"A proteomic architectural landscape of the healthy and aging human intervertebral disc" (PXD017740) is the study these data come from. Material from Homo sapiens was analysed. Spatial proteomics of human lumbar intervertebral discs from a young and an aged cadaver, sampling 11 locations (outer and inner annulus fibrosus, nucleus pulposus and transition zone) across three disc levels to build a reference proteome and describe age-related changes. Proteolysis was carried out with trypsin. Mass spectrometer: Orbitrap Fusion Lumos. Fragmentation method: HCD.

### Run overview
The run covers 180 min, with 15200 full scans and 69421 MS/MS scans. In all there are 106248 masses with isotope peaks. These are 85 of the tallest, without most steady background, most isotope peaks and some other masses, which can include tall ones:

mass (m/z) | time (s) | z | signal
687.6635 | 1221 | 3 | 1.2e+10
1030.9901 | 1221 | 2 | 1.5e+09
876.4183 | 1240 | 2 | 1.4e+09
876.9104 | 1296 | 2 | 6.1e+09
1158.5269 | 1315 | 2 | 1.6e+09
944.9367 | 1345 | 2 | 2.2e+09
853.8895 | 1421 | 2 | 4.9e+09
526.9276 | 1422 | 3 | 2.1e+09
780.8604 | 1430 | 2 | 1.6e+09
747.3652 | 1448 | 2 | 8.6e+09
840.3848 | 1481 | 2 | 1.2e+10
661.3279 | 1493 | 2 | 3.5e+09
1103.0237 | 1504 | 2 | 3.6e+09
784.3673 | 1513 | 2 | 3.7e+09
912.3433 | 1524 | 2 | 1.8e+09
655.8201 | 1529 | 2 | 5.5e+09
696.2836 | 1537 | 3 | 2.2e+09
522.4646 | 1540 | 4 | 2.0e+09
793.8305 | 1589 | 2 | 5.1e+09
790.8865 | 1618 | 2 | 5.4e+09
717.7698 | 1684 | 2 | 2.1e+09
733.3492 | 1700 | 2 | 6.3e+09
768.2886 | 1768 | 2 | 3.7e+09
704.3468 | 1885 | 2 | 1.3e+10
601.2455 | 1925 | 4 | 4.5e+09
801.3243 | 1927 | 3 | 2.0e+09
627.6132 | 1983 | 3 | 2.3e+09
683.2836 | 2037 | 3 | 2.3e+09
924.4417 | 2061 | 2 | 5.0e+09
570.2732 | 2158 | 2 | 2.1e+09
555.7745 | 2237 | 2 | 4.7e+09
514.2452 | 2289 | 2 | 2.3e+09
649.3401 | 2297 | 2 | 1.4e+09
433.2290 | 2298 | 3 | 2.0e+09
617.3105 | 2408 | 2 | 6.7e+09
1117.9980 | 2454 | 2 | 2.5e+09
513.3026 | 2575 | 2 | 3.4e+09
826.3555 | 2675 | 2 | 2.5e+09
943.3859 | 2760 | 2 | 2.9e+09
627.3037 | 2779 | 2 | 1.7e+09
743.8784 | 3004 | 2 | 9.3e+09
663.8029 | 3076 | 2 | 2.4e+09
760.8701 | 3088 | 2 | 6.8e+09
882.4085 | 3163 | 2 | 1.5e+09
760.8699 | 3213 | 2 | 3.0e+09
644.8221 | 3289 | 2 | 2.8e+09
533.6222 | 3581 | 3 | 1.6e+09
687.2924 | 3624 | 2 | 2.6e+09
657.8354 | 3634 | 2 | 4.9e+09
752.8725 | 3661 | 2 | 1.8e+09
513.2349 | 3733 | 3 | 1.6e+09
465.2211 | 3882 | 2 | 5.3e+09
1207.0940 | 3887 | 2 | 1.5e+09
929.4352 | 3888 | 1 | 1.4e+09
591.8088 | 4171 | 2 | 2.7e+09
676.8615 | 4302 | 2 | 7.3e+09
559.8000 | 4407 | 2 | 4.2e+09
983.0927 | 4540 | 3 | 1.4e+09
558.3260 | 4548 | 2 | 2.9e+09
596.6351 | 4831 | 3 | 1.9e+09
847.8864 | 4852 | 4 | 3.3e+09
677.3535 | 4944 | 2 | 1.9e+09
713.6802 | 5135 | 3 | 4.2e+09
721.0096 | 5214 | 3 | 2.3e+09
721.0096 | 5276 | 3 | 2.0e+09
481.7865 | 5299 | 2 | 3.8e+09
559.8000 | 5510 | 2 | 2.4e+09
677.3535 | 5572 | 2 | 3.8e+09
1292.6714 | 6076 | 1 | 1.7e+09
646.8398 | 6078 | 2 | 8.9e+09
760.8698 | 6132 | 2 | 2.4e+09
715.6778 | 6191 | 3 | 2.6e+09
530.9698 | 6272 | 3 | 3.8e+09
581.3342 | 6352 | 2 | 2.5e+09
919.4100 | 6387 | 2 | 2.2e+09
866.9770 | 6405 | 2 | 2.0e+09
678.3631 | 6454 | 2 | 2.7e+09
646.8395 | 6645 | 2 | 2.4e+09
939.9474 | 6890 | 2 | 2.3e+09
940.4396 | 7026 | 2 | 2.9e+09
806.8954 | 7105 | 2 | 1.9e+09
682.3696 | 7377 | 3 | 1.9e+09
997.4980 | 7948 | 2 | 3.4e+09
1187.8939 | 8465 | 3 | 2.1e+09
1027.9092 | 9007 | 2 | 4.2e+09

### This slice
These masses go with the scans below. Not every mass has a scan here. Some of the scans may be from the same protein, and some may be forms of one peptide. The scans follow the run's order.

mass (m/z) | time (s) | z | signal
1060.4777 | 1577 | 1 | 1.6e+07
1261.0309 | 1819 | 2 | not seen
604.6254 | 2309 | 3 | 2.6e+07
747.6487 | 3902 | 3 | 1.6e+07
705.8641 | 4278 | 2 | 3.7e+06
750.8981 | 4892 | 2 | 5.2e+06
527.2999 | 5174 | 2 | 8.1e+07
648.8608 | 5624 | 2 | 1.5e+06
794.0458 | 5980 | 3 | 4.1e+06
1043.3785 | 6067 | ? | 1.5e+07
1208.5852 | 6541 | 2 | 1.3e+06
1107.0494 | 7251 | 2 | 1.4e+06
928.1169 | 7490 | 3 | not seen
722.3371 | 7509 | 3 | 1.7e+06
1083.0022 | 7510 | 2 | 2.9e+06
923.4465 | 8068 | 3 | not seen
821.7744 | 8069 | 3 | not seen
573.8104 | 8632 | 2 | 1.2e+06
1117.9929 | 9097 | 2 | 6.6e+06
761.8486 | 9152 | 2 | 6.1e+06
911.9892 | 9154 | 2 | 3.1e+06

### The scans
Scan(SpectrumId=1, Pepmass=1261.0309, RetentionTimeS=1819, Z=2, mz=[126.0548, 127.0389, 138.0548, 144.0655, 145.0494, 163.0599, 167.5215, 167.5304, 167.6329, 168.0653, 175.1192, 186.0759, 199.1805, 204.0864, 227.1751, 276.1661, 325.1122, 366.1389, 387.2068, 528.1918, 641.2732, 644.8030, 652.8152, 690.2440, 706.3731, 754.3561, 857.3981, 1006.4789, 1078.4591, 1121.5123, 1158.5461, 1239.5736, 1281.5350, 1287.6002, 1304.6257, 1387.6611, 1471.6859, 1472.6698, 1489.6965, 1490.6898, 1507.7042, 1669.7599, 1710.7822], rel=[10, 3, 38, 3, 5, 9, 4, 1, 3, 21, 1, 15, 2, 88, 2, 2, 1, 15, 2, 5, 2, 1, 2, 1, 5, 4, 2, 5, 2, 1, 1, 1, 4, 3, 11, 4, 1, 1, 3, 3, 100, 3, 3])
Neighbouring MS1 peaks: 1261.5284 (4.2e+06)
Candidates:
#1 ILC[Carbamidomethyl]DNADN[Glycan:HexNAc2Hex5]ITR, fairly confident
From: Peroxidasin homolog (PXDN, Q92626)
Fragment ions: 1507.7042 -> Y1 | 204.0864 -> ox HexNAc | 138.0548 -> ox HexNAc fragment | 168.0653 -> ox HexNAc-2H2O | 186.0759 -> ox HexNAc-H2O | 366.1389 -> ox HexHexNAc | 1304.6257 -> Y0 | 528.1918 -> ox Hex2HexNAc | 754.3561 -> Y1^2 | 1710.7822 -> Y2 | 144.0655 -> ox HexNAc fragment | 276.1661 -> y2 | 199.1805 -> a2 | 652.8152 -> Y0^2 | 227.1751 -> b2 | 1078.4591 -> y9 | 387.2068 -> b3 | 175.1192 -> y1

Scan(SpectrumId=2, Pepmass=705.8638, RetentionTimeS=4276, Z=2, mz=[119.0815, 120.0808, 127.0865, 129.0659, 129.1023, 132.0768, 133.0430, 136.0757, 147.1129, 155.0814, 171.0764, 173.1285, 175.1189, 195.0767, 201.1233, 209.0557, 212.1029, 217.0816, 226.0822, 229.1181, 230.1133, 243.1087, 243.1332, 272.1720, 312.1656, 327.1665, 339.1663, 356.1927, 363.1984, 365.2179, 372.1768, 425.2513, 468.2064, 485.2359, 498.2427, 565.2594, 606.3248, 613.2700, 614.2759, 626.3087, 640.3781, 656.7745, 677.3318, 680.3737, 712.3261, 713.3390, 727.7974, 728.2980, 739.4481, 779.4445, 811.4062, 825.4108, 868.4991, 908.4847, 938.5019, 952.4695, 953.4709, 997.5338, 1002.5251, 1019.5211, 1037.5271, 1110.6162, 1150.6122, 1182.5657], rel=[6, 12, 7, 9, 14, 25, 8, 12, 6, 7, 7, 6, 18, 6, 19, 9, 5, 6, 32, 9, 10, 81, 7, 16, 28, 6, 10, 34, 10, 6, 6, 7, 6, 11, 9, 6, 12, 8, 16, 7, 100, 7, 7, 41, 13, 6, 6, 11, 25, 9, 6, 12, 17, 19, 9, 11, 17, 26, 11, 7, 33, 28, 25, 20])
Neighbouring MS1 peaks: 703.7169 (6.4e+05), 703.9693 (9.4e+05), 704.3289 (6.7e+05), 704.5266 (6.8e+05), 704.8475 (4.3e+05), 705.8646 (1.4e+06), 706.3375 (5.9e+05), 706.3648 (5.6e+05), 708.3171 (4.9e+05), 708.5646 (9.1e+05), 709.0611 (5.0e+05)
Candidates:
#1 QNIYC[Carbamidomethyl]SLFLPR, tentative
From: Coiled-coil domain-containing protein 127 (CCDC127, Q96BQ5), if the peptide is right
Fragment ions: 243.1087 -> b2 | 356.1927 -> b3 | 1037.5271 -> y8-18 | 226.0822 -> b2-17 | 1150.6122 -> y9-18 | 175.1189 -> y1 | 272.1720 -> y2 | 136.0757 -> imm. Y | 120.0808 -> imm. F | 339.1663 -> b3-17 | 133.0430 -> imm. C(cam)

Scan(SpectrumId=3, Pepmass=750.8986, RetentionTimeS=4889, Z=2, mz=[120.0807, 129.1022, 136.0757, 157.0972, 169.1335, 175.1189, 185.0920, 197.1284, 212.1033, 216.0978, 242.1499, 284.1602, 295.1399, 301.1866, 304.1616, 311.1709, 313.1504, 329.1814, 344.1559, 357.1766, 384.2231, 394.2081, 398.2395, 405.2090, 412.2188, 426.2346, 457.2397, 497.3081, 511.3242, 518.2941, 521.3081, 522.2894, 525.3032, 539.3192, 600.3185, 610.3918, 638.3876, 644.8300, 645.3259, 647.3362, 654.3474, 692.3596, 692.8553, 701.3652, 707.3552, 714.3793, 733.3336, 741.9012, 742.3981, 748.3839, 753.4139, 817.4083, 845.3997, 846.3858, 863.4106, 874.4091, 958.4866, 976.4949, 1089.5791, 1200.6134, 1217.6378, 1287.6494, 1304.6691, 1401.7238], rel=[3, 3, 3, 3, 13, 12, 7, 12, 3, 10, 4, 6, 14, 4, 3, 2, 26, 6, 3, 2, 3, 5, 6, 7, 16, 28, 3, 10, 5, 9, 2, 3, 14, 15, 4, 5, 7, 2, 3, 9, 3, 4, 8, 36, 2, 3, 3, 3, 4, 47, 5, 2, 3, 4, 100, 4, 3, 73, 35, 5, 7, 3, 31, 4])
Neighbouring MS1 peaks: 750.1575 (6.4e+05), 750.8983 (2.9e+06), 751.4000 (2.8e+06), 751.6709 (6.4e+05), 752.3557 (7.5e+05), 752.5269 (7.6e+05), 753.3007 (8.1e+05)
Candidates:
#1 VPSQLLN[Deamidated]TELTER, confident
From: Peroxidasin homolog (PXDN, Q92626)
Fragment ions: 863.4106 -> y7 | 976.4949 -> y8 | 748.3839 -> y6 | 701.3652 -> y12^2 | 1089.5791 -> y9 | 1304.6691 -> y11 | 426.2346 -> int. PSQL | 313.1504 -> int. PSQ | 412.2188 -> b4 | 539.3192 -> int. PSQLL | 295.1399 -> int. PSQ-18 | 525.3032 -> b5 | 169.1335 -> a2 | 197.1284 -> b2 | 175.1189 -> y1 | 497.3081 -> a5 | 216.0978 -> int. SQ | 647.3362 -> y5 | 518.2941 -> y4 | 692.8553 -> y12-17^2 | 638.3876 -> b6 | 1217.6378 -> y10 | 405.2090 -> y3 | 185.0920 -> int. PS | 284.1602 -> b3 | 329.1814 -> int. SQL | 753.4139 -> b7 | 610.3918 -> a6 | 1200.6134 -> y10-17 | 394.2081 -> b4-18 | 600.3185 -> y10-18^2 | 846.3858 -> y7-17 | 242.1499 -> int. QL | 692.3596 -> y12-18^2 | 1401.7238 -> y12 | 654.3474 -> int. PSQLLN[Deamidated] | 958.4866 -> y8-18 | 845.3997 -> y7-18 | 157.0972 -> int. PS-28 | 1287.6494 -> y11-17 | 384.2231 -> a4 | 304.1616 -> y2 | 311.1709 -> int. SQL-18

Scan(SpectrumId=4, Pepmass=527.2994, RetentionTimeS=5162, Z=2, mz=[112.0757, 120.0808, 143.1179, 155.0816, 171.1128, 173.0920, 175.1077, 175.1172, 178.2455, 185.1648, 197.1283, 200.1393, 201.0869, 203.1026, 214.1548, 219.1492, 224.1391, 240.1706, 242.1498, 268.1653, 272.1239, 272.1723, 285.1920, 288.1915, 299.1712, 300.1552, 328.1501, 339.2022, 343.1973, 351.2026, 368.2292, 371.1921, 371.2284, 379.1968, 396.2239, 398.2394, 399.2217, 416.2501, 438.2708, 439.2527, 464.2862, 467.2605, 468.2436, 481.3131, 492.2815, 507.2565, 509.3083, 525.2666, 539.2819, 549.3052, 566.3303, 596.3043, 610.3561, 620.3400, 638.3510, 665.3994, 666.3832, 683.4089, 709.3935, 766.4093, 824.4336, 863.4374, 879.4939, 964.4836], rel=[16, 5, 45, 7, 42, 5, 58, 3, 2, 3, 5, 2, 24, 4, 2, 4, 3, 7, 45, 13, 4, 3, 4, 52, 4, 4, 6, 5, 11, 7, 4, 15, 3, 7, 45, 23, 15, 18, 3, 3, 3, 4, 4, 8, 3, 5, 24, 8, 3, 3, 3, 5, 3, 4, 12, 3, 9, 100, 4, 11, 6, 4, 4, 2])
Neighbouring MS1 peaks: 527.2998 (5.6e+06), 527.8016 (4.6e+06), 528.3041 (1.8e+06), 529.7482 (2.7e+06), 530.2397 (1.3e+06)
Candidates:
#1 IAGDAPLQGVL, leaning
From: Brevican core protein (BCAN, Q96GW7), if the peptide is right
Fragment ions: 288.1915 -> y3 | 242.1498 -> b3 | 396.2239 -> int. PLQG | 398.2394 -> y4-18 | 416.2501 -> y4 | 399.2217 -> y4-17 | 638.3510 -> b7 | 766.4093 -> b8 | 525.2666 -> b6 | 507.2565 -> b6-18 | 339.2022 -> int. PLQ | 299.1712 -> int. LQG | 620.3400 -> b7-18 | 610.3561 -> a7 | 224.1391 -> b3-18 | 214.1548 -> a3

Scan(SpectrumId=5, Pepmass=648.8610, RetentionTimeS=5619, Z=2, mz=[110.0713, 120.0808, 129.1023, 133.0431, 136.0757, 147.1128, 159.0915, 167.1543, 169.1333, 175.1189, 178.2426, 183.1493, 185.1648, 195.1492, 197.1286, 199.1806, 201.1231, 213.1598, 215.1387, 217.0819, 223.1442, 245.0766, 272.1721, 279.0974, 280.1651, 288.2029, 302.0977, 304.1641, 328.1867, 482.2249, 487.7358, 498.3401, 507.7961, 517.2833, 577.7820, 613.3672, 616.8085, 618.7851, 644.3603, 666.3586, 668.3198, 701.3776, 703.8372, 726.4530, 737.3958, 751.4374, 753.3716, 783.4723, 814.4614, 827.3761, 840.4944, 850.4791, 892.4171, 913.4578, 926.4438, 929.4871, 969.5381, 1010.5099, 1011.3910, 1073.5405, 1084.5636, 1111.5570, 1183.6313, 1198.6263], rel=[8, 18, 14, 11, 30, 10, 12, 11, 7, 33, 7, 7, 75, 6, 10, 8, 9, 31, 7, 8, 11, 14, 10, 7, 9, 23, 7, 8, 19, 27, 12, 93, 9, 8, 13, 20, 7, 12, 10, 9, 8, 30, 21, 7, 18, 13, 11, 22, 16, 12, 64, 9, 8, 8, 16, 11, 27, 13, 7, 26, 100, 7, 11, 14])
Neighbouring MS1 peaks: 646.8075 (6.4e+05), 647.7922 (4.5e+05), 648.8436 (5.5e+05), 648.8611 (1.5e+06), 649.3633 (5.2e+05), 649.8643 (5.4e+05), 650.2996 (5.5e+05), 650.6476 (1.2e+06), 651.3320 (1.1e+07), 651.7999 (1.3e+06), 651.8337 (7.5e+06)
Candidates:
#1 IVN[Deamidated]EGGIDPLLR, confident
From: Peroxidasin homolog (PXDN, Q92626)
Fragment ions: 1084.5636 -> y10 | 498.3401 -> y4 | 185.1648 -> a2 | 840.4944 -> y8 | 175.1189 -> y1 | 213.1598 -> b2 | 969.5381 -> y9 | 288.2029 -> y2 | 783.4723 -> y7 | 613.3672 -> y5 | 328.1867 -> b3 | 245.0766 -> int. N[Deamidated]E | 1183.6313 -> y11 | 217.0819 -> int. N[Deamidated]E-28 | 726.4530 -> y6 | 302.0977 -> int. N[Deamidated]EG | 195.1492 -> b2-18

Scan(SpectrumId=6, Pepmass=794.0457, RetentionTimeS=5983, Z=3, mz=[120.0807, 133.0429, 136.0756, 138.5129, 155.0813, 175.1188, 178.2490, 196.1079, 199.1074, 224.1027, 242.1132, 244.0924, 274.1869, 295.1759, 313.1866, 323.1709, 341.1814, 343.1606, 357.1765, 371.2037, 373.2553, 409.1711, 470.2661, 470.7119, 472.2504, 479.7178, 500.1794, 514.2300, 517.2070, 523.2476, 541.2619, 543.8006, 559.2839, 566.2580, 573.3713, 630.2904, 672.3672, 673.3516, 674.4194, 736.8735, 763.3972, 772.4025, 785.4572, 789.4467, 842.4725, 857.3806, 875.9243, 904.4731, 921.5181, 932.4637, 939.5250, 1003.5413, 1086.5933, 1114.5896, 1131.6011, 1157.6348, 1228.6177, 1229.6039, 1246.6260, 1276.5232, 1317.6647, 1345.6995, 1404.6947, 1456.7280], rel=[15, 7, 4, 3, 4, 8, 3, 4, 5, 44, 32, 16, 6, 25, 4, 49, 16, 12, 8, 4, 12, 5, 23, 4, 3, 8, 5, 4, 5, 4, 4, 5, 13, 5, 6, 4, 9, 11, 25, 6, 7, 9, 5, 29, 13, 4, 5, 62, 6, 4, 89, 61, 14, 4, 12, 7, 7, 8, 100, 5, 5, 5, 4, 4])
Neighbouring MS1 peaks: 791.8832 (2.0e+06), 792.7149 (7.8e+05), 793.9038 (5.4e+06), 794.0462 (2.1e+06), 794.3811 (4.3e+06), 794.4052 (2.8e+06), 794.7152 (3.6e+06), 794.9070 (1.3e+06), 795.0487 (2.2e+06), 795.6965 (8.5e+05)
Candidates:
#1 QDLC[Carbamidomethyl]LGSTTSC[Carbamidomethyl]AFPGLISTHSK, confident
From: HHIP-like protein 2 (HHIPL2, Q6UWX4)
Fragment ions: 939.5250 -> y9 | 470.2661 -> y9^2 | 244.0924 -> b2 | 120.0807 -> imm. F | 1086.5933 -> y10 | 559.2839 -> y5 | 842.4725 -> y8 | 672.3672 -> y6 | 357.1765 -> b3 | 133.0429 -> imm. C(cam) | 1157.6348 -> y11 | 921.5181 -> y9-18 | 875.9243 -> y17^2 | 1276.5232 -> b12-18 | 543.8006 -> y10^2 | 1317.6647 -> y12 | 517.2070 -> b4 | 785.4572 -> y7 | 500.1794 -> b4-17 | 1404.6947 -> y13 | 932.4637 -> y18^2 | 371.2037 -> y3 | 857.3806 -> b8-18 | 630.2904 -> b5 | 472.2504 -> y4

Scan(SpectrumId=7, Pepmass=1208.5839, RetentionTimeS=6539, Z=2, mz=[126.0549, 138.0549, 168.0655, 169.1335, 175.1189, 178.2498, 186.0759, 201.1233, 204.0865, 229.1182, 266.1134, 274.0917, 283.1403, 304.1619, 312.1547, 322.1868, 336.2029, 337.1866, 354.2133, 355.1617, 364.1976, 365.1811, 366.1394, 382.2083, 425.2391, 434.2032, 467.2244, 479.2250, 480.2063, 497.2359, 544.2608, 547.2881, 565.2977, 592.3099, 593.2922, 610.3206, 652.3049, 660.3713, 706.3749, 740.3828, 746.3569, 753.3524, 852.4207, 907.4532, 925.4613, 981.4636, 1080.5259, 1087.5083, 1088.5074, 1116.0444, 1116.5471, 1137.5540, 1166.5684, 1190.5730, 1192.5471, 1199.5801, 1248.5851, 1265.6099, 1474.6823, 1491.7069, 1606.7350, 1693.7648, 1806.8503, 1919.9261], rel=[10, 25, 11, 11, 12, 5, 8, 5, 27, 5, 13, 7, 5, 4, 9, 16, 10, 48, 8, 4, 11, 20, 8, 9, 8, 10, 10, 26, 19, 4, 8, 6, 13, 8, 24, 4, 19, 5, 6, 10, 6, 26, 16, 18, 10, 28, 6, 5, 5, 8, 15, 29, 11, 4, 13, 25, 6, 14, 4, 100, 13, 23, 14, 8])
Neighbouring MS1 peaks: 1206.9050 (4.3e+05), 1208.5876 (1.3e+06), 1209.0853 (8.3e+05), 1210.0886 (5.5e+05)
Candidates:
#1 QGPVN[Deamidated]LLSDPEQGVEVTGQYER, confident
From: Inter-alpha-trypsin inhibitor heavy chain H4 (ITIH4, Q14624)
Fragment ions: 1491.7069 -> y13 | 1137.5540 -> y10 | 981.4636 -> y8 | 753.3524 -> y6 | 479.2250 -> b5-18 | 1199.5801 -> parent-18^2 | 593.2922 -> b6-17 | 1693.7648 -> y15 | 365.1811 -> b4-17 | 480.2063 -> b5-17 | 652.3049 -> y5 | 907.4532 -> b9-18 | 852.4207 -> y7 | 1116.5471 -> y20^2 isotope | 1265.6099 -> y11 | 1806.8503 -> y16 | 1606.7350 -> y14 | 266.1134 -> b3-17 | 175.1189 -> y1 | 364.1976 -> b4-18 | 467.2244 -> y3 | 925.4613 -> b9 | 382.2083 -> b4 | 312.1547 -> int. PVN[Deamidated] | 354.2133 -> a4 | 1919.9261 -> y17 | 425.2391 -> int. PVN[Deamidated]L | 592.3099 -> b6-18 | 1116.0444 -> y20^2 | 746.3569 -> y13^2 | 706.3749 -> b7-17 | 1080.5259 -> y9 | 1248.5851 -> y11-17 | 283.1403 -> b3 | 229.1182 -> int. N[Deamidated]L | 201.1233 -> int. LS | 1474.6823 -> y13-17 | 355.1617 -> int. PEQ | 497.2359 -> b5 | 610.3206 -> b6 | 304.1619 -> y2

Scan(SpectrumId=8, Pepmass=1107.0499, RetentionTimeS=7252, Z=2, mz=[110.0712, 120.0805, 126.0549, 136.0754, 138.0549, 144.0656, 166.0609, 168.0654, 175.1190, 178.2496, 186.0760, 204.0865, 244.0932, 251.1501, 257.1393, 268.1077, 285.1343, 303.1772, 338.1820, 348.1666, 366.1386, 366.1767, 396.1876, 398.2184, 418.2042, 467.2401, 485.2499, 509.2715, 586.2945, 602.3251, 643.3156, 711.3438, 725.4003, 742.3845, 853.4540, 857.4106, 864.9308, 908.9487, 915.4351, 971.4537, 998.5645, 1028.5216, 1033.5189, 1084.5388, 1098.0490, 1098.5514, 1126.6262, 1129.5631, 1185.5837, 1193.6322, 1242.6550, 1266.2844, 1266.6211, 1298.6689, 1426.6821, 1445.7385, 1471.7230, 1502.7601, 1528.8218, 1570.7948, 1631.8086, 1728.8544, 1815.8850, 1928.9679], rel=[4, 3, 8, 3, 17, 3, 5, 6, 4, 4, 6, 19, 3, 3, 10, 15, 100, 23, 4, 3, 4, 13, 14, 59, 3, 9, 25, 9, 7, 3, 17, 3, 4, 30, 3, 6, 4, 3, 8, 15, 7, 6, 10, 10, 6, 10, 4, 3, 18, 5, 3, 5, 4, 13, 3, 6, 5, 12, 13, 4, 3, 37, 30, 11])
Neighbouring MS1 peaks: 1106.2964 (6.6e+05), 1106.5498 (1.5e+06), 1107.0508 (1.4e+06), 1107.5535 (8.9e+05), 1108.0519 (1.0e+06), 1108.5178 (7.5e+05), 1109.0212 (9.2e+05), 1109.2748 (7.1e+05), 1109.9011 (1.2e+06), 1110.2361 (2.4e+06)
Candidates:
#1 FHISPEGFLTINDVGPADAGR, confident
From: Peroxidasin homolog (PXDN, Q92626)
Fragment ions: 285.1343 -> b2 | 398.2184 -> b3 | 1728.8544 -> y17 | 1815.8850 -> y18 | 742.3845 -> y8 | 485.2499 -> b4 | 303.1772 -> y3 | 1185.5837 -> y12 | 643.3156 -> y7 | 971.4537 -> y10 | 1298.6689 -> y13 | 1502.7601 -> y15 | 1928.9679 -> y19 | 1084.5388 -> y11 | 1033.5189 -> y20^2 | 1098.5514 -> parent-18^2 isotope | 257.1393 -> a2 | 467.2401 -> b4-18 | 915.4351 -> b8 | 586.2945 -> y6 | 1028.5216 -> b9 | 1098.0490 -> parent-18^2 | 857.4106 -> y9 | 1445.7385 -> y14 | 1471.7230 -> b13 | 338.1820 -> int. HIS | 175.1190 -> y1 | 110.0712 -> imm. H | 864.9308 -> y17^2 | 1570.7948 -> b14 | 711.3438 -> b6 | 1129.5631 -> b10 | 251.1501 -> int. HI | 244.0932 -> int. DAG | 1242.6550 -> b11 | 418.2042 -> y4 | 1631.8086 -> y16 | 120.0805 -> imm. F

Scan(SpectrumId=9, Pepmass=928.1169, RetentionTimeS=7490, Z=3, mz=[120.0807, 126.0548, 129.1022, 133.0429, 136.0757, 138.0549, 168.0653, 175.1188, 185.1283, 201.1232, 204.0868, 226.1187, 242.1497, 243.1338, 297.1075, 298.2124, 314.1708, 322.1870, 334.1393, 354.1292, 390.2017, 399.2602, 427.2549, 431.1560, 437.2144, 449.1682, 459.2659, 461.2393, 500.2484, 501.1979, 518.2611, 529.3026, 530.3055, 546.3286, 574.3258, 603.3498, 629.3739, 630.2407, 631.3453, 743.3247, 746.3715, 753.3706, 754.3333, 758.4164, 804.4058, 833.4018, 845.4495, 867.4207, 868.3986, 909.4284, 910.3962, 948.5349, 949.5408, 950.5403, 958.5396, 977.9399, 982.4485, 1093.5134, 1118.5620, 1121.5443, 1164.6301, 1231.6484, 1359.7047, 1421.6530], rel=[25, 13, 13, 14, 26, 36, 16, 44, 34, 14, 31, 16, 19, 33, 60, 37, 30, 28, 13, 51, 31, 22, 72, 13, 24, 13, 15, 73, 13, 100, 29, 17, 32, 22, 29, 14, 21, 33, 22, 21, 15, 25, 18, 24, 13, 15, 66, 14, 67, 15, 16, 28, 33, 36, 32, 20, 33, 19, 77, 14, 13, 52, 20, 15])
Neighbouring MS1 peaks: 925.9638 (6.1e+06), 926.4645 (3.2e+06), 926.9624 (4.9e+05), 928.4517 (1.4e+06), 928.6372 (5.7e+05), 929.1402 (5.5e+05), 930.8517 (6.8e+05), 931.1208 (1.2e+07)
Candidates:
#1 HLGM[Oxidation]VAQDPQGC[Carbamidomethyl]LQLC[Carbamidomethyl]LSEVANGLR, confident
From: HHIP-like protein 2 (HHIPL2, Q6UWX4)
Fragment ions: 1118.5620 -> y10 | 868.3986 -> b8 | 845.4495 -> y8 | 1231.6484 -> y11 | 175.1188 -> y1 | 530.3055 -> y5 | 958.5396 -> y9 | 753.3706 -> b7 | 758.4164 -> y7 | 629.3739 -> y6 | 1359.7047 -> y12 | 1093.5134 -> b10 | 459.2659 -> y4 | 133.0429 -> imm. C(cam) | 804.4058 -> b8-64

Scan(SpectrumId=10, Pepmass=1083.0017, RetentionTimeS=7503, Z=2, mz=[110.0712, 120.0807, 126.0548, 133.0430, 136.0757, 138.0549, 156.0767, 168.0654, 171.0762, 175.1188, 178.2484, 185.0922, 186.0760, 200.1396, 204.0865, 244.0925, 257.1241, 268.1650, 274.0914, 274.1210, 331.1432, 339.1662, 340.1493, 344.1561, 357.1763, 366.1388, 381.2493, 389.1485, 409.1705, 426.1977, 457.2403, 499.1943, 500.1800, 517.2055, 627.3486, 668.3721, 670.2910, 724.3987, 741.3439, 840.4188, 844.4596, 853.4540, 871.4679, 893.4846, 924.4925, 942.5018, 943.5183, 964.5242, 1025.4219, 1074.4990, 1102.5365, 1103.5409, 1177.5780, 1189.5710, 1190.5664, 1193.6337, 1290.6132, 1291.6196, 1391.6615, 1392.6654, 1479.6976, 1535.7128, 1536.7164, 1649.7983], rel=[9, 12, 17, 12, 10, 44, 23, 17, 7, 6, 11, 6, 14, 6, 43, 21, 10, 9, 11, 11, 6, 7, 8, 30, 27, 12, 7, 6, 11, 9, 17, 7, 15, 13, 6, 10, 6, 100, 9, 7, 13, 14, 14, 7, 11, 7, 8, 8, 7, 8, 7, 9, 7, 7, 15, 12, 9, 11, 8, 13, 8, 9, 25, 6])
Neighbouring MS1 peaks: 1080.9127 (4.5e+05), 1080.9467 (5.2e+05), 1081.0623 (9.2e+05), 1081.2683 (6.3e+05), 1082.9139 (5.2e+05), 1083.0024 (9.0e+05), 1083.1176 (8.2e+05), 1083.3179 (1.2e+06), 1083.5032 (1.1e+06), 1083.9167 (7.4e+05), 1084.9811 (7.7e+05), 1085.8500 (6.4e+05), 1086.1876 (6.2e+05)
Against scan 6, the neutral mass is about 215.13 Da lighter. The peaks in common include scan 6's b2, b3 and b4. Shifted by that mass: scan 6's y3 to 156.0767 (y1 here), y4 to 257.1241 (y2 here), y5 to 344.1561 (y3 here), y6 to 457.2403 (y4 here), y8 to 627.3486 (y6 here).
Candidates:
#1 QDLC[Carbamidomethyl]LGSTTSC[Carbamidomethyl]AFPGLISTH, confident
From: HHIP-like protein 2 (HHIPL2, Q6UWX4)
Fragment ions: 724.3987 -> y7 | 344.1561 -> y3 | 357.1763 -> b3 | 156.0767 -> y1 | 244.0925 -> b2 | 457.2403 -> y4 | 500.1800 -> b4-17 | 871.4679 -> y8 | 853.4540 -> y8-18 | 517.2055 -> b4 | 1392.6654 -> y13 isotope | 120.0807 -> imm. F | 133.0430 -> imm. C(cam) | 924.4925 -> y9-18 | 274.1210 -> int. LC[Carbamidomethyl] | 1291.6196 -> y12 isotope | 257.1241 -> y2 | 268.1650 -> int. PGL | 1535.7128 -> y15 | 1103.5409 -> y10 isotope | 1290.6132 -> y12 | 110.0712 -> imm. H | 1391.6615 -> y13 | 340.1493 -> b3-17 | 1074.4990 -> parent-17^2 | 339.1662 -> b3-18 | 1189.5710 -> y11 | 942.5018 -> y9 | 1102.5365 -> y10 | 381.2493 -> int. PGLI | 499.1943 -> b4-18 | 670.2910 -> b6-17 | 627.3486 -> y6 | 389.1485 -> int. DLC[Carbamidomethyl] | 331.1432 -> int. C[Carbamidomethyl]LG

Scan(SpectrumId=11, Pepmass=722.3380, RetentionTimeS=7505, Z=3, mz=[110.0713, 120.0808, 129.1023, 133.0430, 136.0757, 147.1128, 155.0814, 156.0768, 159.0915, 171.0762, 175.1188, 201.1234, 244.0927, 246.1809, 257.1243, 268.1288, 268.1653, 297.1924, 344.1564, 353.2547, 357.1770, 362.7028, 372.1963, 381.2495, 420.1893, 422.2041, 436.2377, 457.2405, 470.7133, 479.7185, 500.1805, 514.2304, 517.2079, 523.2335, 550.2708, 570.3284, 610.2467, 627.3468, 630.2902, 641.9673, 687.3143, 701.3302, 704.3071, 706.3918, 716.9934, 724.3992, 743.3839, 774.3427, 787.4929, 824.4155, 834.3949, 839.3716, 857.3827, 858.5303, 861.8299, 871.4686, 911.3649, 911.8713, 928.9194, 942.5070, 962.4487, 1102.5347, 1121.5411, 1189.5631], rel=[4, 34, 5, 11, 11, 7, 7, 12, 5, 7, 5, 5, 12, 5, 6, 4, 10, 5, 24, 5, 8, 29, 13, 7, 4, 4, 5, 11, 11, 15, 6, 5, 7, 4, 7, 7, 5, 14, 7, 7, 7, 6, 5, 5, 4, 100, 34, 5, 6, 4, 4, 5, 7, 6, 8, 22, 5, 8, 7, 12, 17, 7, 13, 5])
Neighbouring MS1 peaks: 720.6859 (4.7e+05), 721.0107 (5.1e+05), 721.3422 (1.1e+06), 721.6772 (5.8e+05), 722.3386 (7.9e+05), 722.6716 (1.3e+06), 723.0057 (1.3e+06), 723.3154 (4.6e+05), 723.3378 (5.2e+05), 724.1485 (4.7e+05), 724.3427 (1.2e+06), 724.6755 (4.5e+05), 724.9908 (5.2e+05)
Same neutral mass as scan 10, at another charge and at about the same time. Recurring here: that scan's y3, y4, y6, y7, y8, y9, y10 and y11.
Candidates:
#1 QDLC[Carbamidomethyl]LGSTTSC[Carbamidomethyl]AFPGLISTH, confident
From: HHIP-like protein 2 (HHIPL2, Q6UWX4)
Fragment ions: 724.3992 -> y7 | 120.0808 -> imm. F | 362.7028 -> y7^2 | 344.1564 -> y3 | 871.4686 -> y8 | 627.3468 -> y6 | 156.0768 -> y1 | 942.5070 -> y9 | 244.0927 -> b2 | 457.2405 -> y4 | 133.0430 -> imm. C(cam) | 268.1653 -> int. PGL | 357.1770 -> b3 | 381.2495 -> int. PGLI | 155.0814 -> int. PG | 517.2079 -> b4 | 630.2902 -> b5 | 857.3827 -> b8-18 | 570.3284 -> y5 | 687.3143 -> b6 | 1102.5347 -> y10 | 257.1243 -> y2 | 500.1805 -> b4-17 | 436.2377 -> y8^2 | 706.3918 -> y7-18 | 1189.5631 -> y11 | 201.1234 -> int. IS | 774.3427 -> b7 | 110.0713 -> imm. H

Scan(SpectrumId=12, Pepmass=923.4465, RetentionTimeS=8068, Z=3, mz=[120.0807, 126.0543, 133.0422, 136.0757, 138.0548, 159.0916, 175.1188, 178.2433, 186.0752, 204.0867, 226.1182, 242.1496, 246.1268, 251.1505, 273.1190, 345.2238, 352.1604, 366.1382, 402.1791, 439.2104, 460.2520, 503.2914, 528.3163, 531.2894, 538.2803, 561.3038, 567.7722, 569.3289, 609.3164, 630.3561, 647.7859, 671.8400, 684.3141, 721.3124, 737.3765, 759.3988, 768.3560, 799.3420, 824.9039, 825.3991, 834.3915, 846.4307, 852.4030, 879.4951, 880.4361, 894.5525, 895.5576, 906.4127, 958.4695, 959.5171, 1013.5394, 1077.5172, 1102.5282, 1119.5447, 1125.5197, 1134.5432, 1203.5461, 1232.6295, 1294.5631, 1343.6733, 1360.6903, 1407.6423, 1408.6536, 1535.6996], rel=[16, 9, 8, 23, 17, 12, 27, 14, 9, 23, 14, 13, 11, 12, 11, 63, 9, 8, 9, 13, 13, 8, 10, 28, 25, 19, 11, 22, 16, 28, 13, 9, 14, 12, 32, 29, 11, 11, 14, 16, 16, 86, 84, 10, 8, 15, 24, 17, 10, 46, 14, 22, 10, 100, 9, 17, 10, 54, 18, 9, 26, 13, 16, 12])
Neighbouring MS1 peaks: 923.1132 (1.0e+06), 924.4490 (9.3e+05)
Candidates:
#1 HLGMVAQDPQGC[Carbamidomethyl]LQLC[Carbamidomethyl]LSEVAN[Deamidated]GLR selected as M+1, fairly confident
From: HHIP-like protein 2 (HHIPL2, Q6UWX4)
Fragment ions: 1119.5447 -> y10 | 846.4307 -> y8 | 852.4030 -> b8 | 345.2238 -> y3 | 1232.6295 -> y11 | 959.5171 -> y9 | 737.3765 -> b7 | 759.3988 -> y7 | 531.2894 -> y5 | 630.3561 -> y6 | 175.1188 -> y1 | 1360.6903 -> y12 | 538.2803 -> b5 | 1077.5172 -> b10 | 1294.5631 -> b12 | 1134.5432 -> b11 | 825.3991 -> b15^2 isotope | 609.3164 -> b6 | 1408.6536 -> b13 isotope | 834.3915 -> b8-18 | 226.1182 -> int. PQ | 684.3141 -> int. PQGC[Carbamidomethyl]LQ | 824.9039 -> b15^2 | 647.7859 -> b12^2 | 242.1496 -> int. LQ | 460.2520 -> y4 | 1407.6423 -> b13 | 439.2104 -> b4 | 1535.6996 -> b14 | 251.1505 -> b2 | 567.7722 -> b11^2 | 768.3560 -> b14^2 | 958.4695 -> y17^2 | 1203.5461 -> b22-17^2 | 1102.5282 -> y10-17 | 1343.6733 -> y12-17 | 671.8400 -> y12-18^2 | 402.1791 -> int. C[Carbamidomethyl]LQ | 133.0422 -> imm. C(cam)

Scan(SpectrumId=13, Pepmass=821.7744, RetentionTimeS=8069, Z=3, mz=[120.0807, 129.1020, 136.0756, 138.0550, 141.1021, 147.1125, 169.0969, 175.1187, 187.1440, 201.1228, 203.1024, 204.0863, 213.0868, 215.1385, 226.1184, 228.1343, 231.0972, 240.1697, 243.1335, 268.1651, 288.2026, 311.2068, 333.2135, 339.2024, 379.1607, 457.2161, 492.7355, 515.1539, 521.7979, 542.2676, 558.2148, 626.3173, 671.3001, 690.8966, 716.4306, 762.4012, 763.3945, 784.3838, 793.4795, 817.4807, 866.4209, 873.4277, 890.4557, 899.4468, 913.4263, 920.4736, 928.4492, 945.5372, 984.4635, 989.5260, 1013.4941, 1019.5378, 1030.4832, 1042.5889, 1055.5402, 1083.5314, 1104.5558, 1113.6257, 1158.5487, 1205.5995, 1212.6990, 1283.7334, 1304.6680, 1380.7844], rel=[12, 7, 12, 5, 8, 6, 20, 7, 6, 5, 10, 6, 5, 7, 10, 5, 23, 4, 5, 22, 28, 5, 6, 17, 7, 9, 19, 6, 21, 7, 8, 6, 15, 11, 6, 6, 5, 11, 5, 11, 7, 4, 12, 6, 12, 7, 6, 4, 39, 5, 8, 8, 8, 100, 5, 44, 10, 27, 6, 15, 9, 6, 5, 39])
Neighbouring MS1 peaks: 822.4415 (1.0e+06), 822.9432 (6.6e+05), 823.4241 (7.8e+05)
Candidates:
#1 C[Carbamidomethyl]M[Oxidation]HLLLEAVPAVAPQTSILDLR, confident
From: Peroxidasin homolog (PXDN, Q92626)
Fragment ions: 1042.5889 -> y9 | 1083.5314 -> b9 | 1380.7844 -> y13 | 984.4635 -> b8 | 288.2026 -> y2 | 1113.6257 -> y10 | 268.1651 -> int. AVP | 521.7979 -> y9^2 | 169.0969 -> int. PA | 492.7355 -> b8^2 | 339.2024 -> int. AVPA | 671.3001 -> b5 | 913.4263 -> b7 | 817.4807 -> y7 | 784.3838 -> b6 | 690.8966 -> y13^2 | 226.1184 -> int. PQ | 1212.6990 -> y11 | 457.2161 -> b7^2 | 141.1021 -> int. PA-28 | 558.2148 -> b4 | 1019.5378 -> b9-64 | 175.1187 -> y1 | 542.2676 -> b9^2 | 215.1385 -> int. LE-28 | 626.3173 -> b11^2 | 1283.7334 -> y12 | 716.4306 -> y6 | 1055.5402 -> a9 | 201.1228 -> int. SI | 243.1335 -> int. LE | 945.5372 -> y8

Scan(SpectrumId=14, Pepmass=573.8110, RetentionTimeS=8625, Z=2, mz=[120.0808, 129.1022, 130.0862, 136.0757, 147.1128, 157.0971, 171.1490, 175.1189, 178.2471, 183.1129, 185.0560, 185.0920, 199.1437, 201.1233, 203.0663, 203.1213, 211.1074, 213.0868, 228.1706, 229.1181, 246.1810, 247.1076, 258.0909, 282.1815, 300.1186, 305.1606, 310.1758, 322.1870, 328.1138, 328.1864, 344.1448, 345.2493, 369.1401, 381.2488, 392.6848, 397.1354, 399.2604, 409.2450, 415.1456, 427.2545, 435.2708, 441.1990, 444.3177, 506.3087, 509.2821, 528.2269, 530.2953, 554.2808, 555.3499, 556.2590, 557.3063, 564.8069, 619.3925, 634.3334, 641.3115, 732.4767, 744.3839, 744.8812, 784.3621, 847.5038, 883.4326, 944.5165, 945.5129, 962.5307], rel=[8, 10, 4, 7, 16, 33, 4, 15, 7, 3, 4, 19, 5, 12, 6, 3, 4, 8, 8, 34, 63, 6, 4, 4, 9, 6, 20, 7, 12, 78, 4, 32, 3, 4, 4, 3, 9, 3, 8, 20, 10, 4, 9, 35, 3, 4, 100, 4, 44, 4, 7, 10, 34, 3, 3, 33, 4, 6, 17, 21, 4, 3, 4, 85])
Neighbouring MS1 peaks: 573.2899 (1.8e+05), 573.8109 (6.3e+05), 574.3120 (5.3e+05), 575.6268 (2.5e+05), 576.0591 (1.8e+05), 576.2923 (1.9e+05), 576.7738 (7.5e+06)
Candidates:
#1 SPN[Deamidated]DLLALFR, confident
From: Peroxidasin homolog (PXDN, Q92626)
Fragment ions: 530.2953 -> y9^2 | 962.5307 -> y8 | 506.3087 -> y4 | 619.3925 -> y5 | 229.1181 -> int. DL | 157.0971 -> a2 | 732.4767 -> y6 | 847.5038 -> y7 | 185.0920 -> b2 | 175.1189 -> y1 | 201.1233 -> int. DL-28 | 328.1138 -> int. PN[Deamidated]D | 435.2708 -> y3 | 564.8069 -> parent-18^2 | 300.1186 -> b3 | 213.0868 -> int. PN[Deamidated] | 415.1456 -> b4 | 120.0808 -> imm. F | 322.1870 -> y2 | 305.1606 -> y2-17 | 441.1990 -> int. PN[Deamidated]DL | 344.1448 -> int. N[Deamidated]DL | 528.2269 -> b5 | 554.2808 -> int. PN[Deamidated]DLL | 397.1354 -> b4-18 | 641.3115 -> b6 | 944.5165 -> y8-18

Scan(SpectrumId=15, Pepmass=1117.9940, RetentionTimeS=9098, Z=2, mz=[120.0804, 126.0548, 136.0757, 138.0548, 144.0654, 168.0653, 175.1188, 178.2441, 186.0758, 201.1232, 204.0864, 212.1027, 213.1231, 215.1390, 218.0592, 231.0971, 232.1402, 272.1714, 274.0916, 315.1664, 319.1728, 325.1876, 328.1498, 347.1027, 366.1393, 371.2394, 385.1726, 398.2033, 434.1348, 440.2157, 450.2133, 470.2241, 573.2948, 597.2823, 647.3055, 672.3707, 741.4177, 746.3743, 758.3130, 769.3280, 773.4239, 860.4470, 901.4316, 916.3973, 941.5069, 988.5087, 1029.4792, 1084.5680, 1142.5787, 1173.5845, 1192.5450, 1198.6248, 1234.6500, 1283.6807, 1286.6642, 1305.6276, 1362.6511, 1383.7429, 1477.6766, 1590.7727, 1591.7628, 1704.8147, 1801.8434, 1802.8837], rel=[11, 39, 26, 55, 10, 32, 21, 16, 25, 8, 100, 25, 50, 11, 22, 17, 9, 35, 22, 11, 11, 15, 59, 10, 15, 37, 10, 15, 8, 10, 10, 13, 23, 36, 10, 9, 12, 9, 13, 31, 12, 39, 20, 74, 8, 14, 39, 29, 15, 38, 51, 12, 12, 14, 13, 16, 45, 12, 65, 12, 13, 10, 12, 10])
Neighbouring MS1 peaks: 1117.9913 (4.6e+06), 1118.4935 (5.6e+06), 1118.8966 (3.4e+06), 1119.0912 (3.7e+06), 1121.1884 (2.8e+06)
Candidates:
#1 GC[Carbamidomethyl]ESPNLN[Deamidated]GLYIFGDFMSGR, confident
From: HHIP-like protein 2 (HHIPL2, Q6UWX4)
Fragment ions: 916.3973 -> y8 | 1477.6766 -> y13 | 1192.5450 -> y10 | 1362.6511 -> y12 | 1029.4792 -> y9 | 597.2823 -> y5 | 769.3280 -> y7 | 136.0757 -> imm. Y | 218.0592 -> b2 | 175.1188 -> y1 | 901.4316 -> y16^2 | 1305.6276 -> y11 | 325.1876 -> int. PNL | 1591.7628 -> y14 isotope | 758.3130 -> b7 | 1801.8434 -> y16 | 1590.7727 -> y14 | 319.1728 -> y3 | 120.0804 -> imm. F | 347.1027 -> b3 | 450.2133 -> y4 | 440.2157 -> int. PNLN[Deamidated] | 1704.8147 -> y15 | 232.1402 -> y2 | 434.1348 -> b4

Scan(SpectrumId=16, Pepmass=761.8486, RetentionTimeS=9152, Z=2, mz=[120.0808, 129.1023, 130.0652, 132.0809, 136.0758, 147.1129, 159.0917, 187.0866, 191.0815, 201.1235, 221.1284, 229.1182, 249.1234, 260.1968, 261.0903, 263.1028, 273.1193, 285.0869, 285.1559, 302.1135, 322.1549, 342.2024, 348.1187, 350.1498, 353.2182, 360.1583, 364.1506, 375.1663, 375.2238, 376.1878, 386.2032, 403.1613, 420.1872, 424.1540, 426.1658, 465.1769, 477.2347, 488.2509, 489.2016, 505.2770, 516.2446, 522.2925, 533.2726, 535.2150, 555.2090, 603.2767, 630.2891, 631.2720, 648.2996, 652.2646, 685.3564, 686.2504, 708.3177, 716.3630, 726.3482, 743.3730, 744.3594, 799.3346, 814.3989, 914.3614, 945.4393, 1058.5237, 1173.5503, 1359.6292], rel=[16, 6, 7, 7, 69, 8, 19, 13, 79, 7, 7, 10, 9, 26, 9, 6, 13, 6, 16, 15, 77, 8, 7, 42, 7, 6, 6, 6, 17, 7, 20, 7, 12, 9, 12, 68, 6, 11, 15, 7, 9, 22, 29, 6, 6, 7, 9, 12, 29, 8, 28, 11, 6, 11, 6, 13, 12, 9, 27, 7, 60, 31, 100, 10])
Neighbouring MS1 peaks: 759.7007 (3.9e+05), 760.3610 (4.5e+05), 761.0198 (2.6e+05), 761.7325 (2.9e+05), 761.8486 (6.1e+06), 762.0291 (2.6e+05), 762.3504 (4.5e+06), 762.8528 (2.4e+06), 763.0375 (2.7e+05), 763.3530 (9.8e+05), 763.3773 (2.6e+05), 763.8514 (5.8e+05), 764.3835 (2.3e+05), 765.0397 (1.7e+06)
Candidates:
#1 YWDIMEYFDLK, confident
From: HHIP-like protein 2 (HHIPL2, Q6UWX4)
Fragment ions: 1173.5503 -> y9 | 322.1549 -> a2 | 136.0758 -> imm. Y | 465.1769 -> b3 | 945.4393 -> y7 | 350.1498 -> b2 | 1058.5237 -> y8 | 685.3564 -> y5 | 814.3989 -> y6 | 260.1968 -> y2 | 522.2925 -> y4 | 159.0917 -> imm. W | 375.2238 -> y3 | 120.0808 -> imm. F | 489.2016 -> int. DIME | 302.1135 -> int. WD | 426.1658 -> int. YFD | 229.1182 -> int. DI | 1359.6292 -> y10 | 424.1540 -> int. MEY | 261.0903 -> int. ME | 147.1129 -> y1 | 376.1878 -> int. FDL | 201.1235 -> int. DI-28 | 360.1583 -> int. DIM | 263.1028 -> int. FD | 555.2090 -> int. EYFD | 129.1023 -> y1-18

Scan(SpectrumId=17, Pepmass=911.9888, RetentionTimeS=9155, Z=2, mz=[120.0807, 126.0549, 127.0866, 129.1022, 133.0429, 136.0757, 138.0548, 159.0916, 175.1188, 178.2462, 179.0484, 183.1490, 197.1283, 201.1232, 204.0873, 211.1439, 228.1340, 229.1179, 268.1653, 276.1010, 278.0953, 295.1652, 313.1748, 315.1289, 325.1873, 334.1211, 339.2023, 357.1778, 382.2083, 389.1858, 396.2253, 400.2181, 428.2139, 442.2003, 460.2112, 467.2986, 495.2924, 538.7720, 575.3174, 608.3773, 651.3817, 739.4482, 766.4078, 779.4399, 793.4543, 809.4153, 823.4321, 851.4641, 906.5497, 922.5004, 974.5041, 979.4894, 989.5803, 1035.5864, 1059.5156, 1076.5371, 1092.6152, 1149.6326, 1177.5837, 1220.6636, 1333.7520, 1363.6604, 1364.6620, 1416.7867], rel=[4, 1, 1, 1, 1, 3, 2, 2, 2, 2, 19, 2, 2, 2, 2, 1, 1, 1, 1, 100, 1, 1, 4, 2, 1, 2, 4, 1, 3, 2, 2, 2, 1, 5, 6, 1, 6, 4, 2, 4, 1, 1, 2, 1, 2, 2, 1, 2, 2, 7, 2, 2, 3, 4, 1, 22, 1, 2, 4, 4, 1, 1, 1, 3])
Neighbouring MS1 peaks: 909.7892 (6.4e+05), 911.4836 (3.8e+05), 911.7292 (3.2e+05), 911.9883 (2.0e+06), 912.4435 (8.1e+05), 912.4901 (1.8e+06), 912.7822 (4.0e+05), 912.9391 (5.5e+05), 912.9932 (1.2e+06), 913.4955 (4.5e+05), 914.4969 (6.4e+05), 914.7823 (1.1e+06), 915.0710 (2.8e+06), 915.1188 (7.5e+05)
Candidates:
#1 IAGDAPLQGVLGGALTIPC[Carbamidomethyl], confident
From: Brevican core protein (BCAN, Q96GW7)
Fragment ions: 276.1010 -> y2 | 179.0484 -> y1 | 922.5004 -> b10 | 495.2924 -> int. PLQGV | 1220.6636 -> b14 | 339.2023 -> int. PLQ | 1035.5864 -> b11 | 608.3773 -> int. PLQGVL | 1416.7867 -> b16-18 | 766.4078 -> b8 | 389.1858 -> y3 | 1149.6326 -> b13 | 400.2181 -> a5 | 183.1490 -> int. PL-28 | 315.1289 -> int. AGDA | 396.2253 -> int. PLQG | 823.4321 -> b9 | 133.0429 -> imm. C(cam) | 428.2139 -> b5 | 1333.7520 -> b15 | 211.1439 -> int. PL | 357.1778 -> b4 | 228.1340 -> int. LGG | 1092.6152 -> b12

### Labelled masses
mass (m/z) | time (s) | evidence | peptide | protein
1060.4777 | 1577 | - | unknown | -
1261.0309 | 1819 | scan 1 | ILC[Carbamidomethyl]DNADN[Glycan:HexNAc2Hex5]ITR | PXDN
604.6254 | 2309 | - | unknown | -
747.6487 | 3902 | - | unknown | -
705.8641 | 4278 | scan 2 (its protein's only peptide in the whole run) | QNIYC[Carbamidomethyl]SLFLPR (only a guess) | CCDC127, if the peptide is right (rests on one peptide)
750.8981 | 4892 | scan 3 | VPSQLLN[Deamidated]TELTER | PXDN
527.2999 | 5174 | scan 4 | IAGDAPLQGVL (uncertain) | BCAN, if the peptide is right
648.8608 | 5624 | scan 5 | IVN[Deamidated]EGGIDPLLR | PXDN
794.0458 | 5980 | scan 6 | QDLC[Carbamidomethyl]LGSTTSC[Carbamidomethyl]AFPGLISTHSK | HHIPL2
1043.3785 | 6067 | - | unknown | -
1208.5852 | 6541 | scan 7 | QGPVN[Deamidated]LLSDPEQGVEVTGQYER | ITIH4
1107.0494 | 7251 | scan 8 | FHISPEGFLTINDVGPADAGR | PXDN
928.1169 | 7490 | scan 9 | HLGM[Oxidation]VAQDPQGC[Carbamidomethyl]LQLC[Carbamidomethyl]LSEVANGLR | HHIPL2
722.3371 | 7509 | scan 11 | QDLC[Carbamidomethyl]LGSTTSC[Carbamidomethyl]AFPGLISTH | HHIPL2
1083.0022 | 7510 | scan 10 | QDLC[Carbamidomethyl]LGSTTSC[Carbamidomethyl]AFPGLISTH | HHIPL2
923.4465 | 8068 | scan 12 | HLGMVAQDPQGC[Carbamidomethyl]LQLC[Carbamidomethyl]LSEVAN[Deamidated]GLR selected as M+1 | HHIPL2
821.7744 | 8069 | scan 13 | C[Carbamidomethyl]M[Oxidation]HLLLEAVPAVAPQTSILDLR | PXDN
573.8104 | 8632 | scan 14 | SPN[Deamidated]DLLALFR | PXDN
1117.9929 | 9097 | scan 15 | GC[Carbamidomethyl]ESPNLN[Deamidated]GLYIFGDFMSGR | HHIPL2
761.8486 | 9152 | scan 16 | YWDIMEYFDLK | HHIPL2
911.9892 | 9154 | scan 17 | IAGDAPLQGVLGGALTIPC[Carbamidomethyl] | BCAN

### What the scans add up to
- Scans 1, 3, 5, 8, 13 and 14: 6 peptides of Peroxidasin homolog (PXDN, Q92626). These scans cover residues 49-70, 571-591, 653-662, 1108-1119, 1130-1142 and 1273-1283 of its 1479 residues.
- Scans 6, 9, 10, 11, 12, 15 and 16: 5 peptides of HHIP-like protein 2 (HHIPL2, Q6UWX4). These scans cover residues 82-92, 193-217, 508-527 and 543-564 of its 724 residues.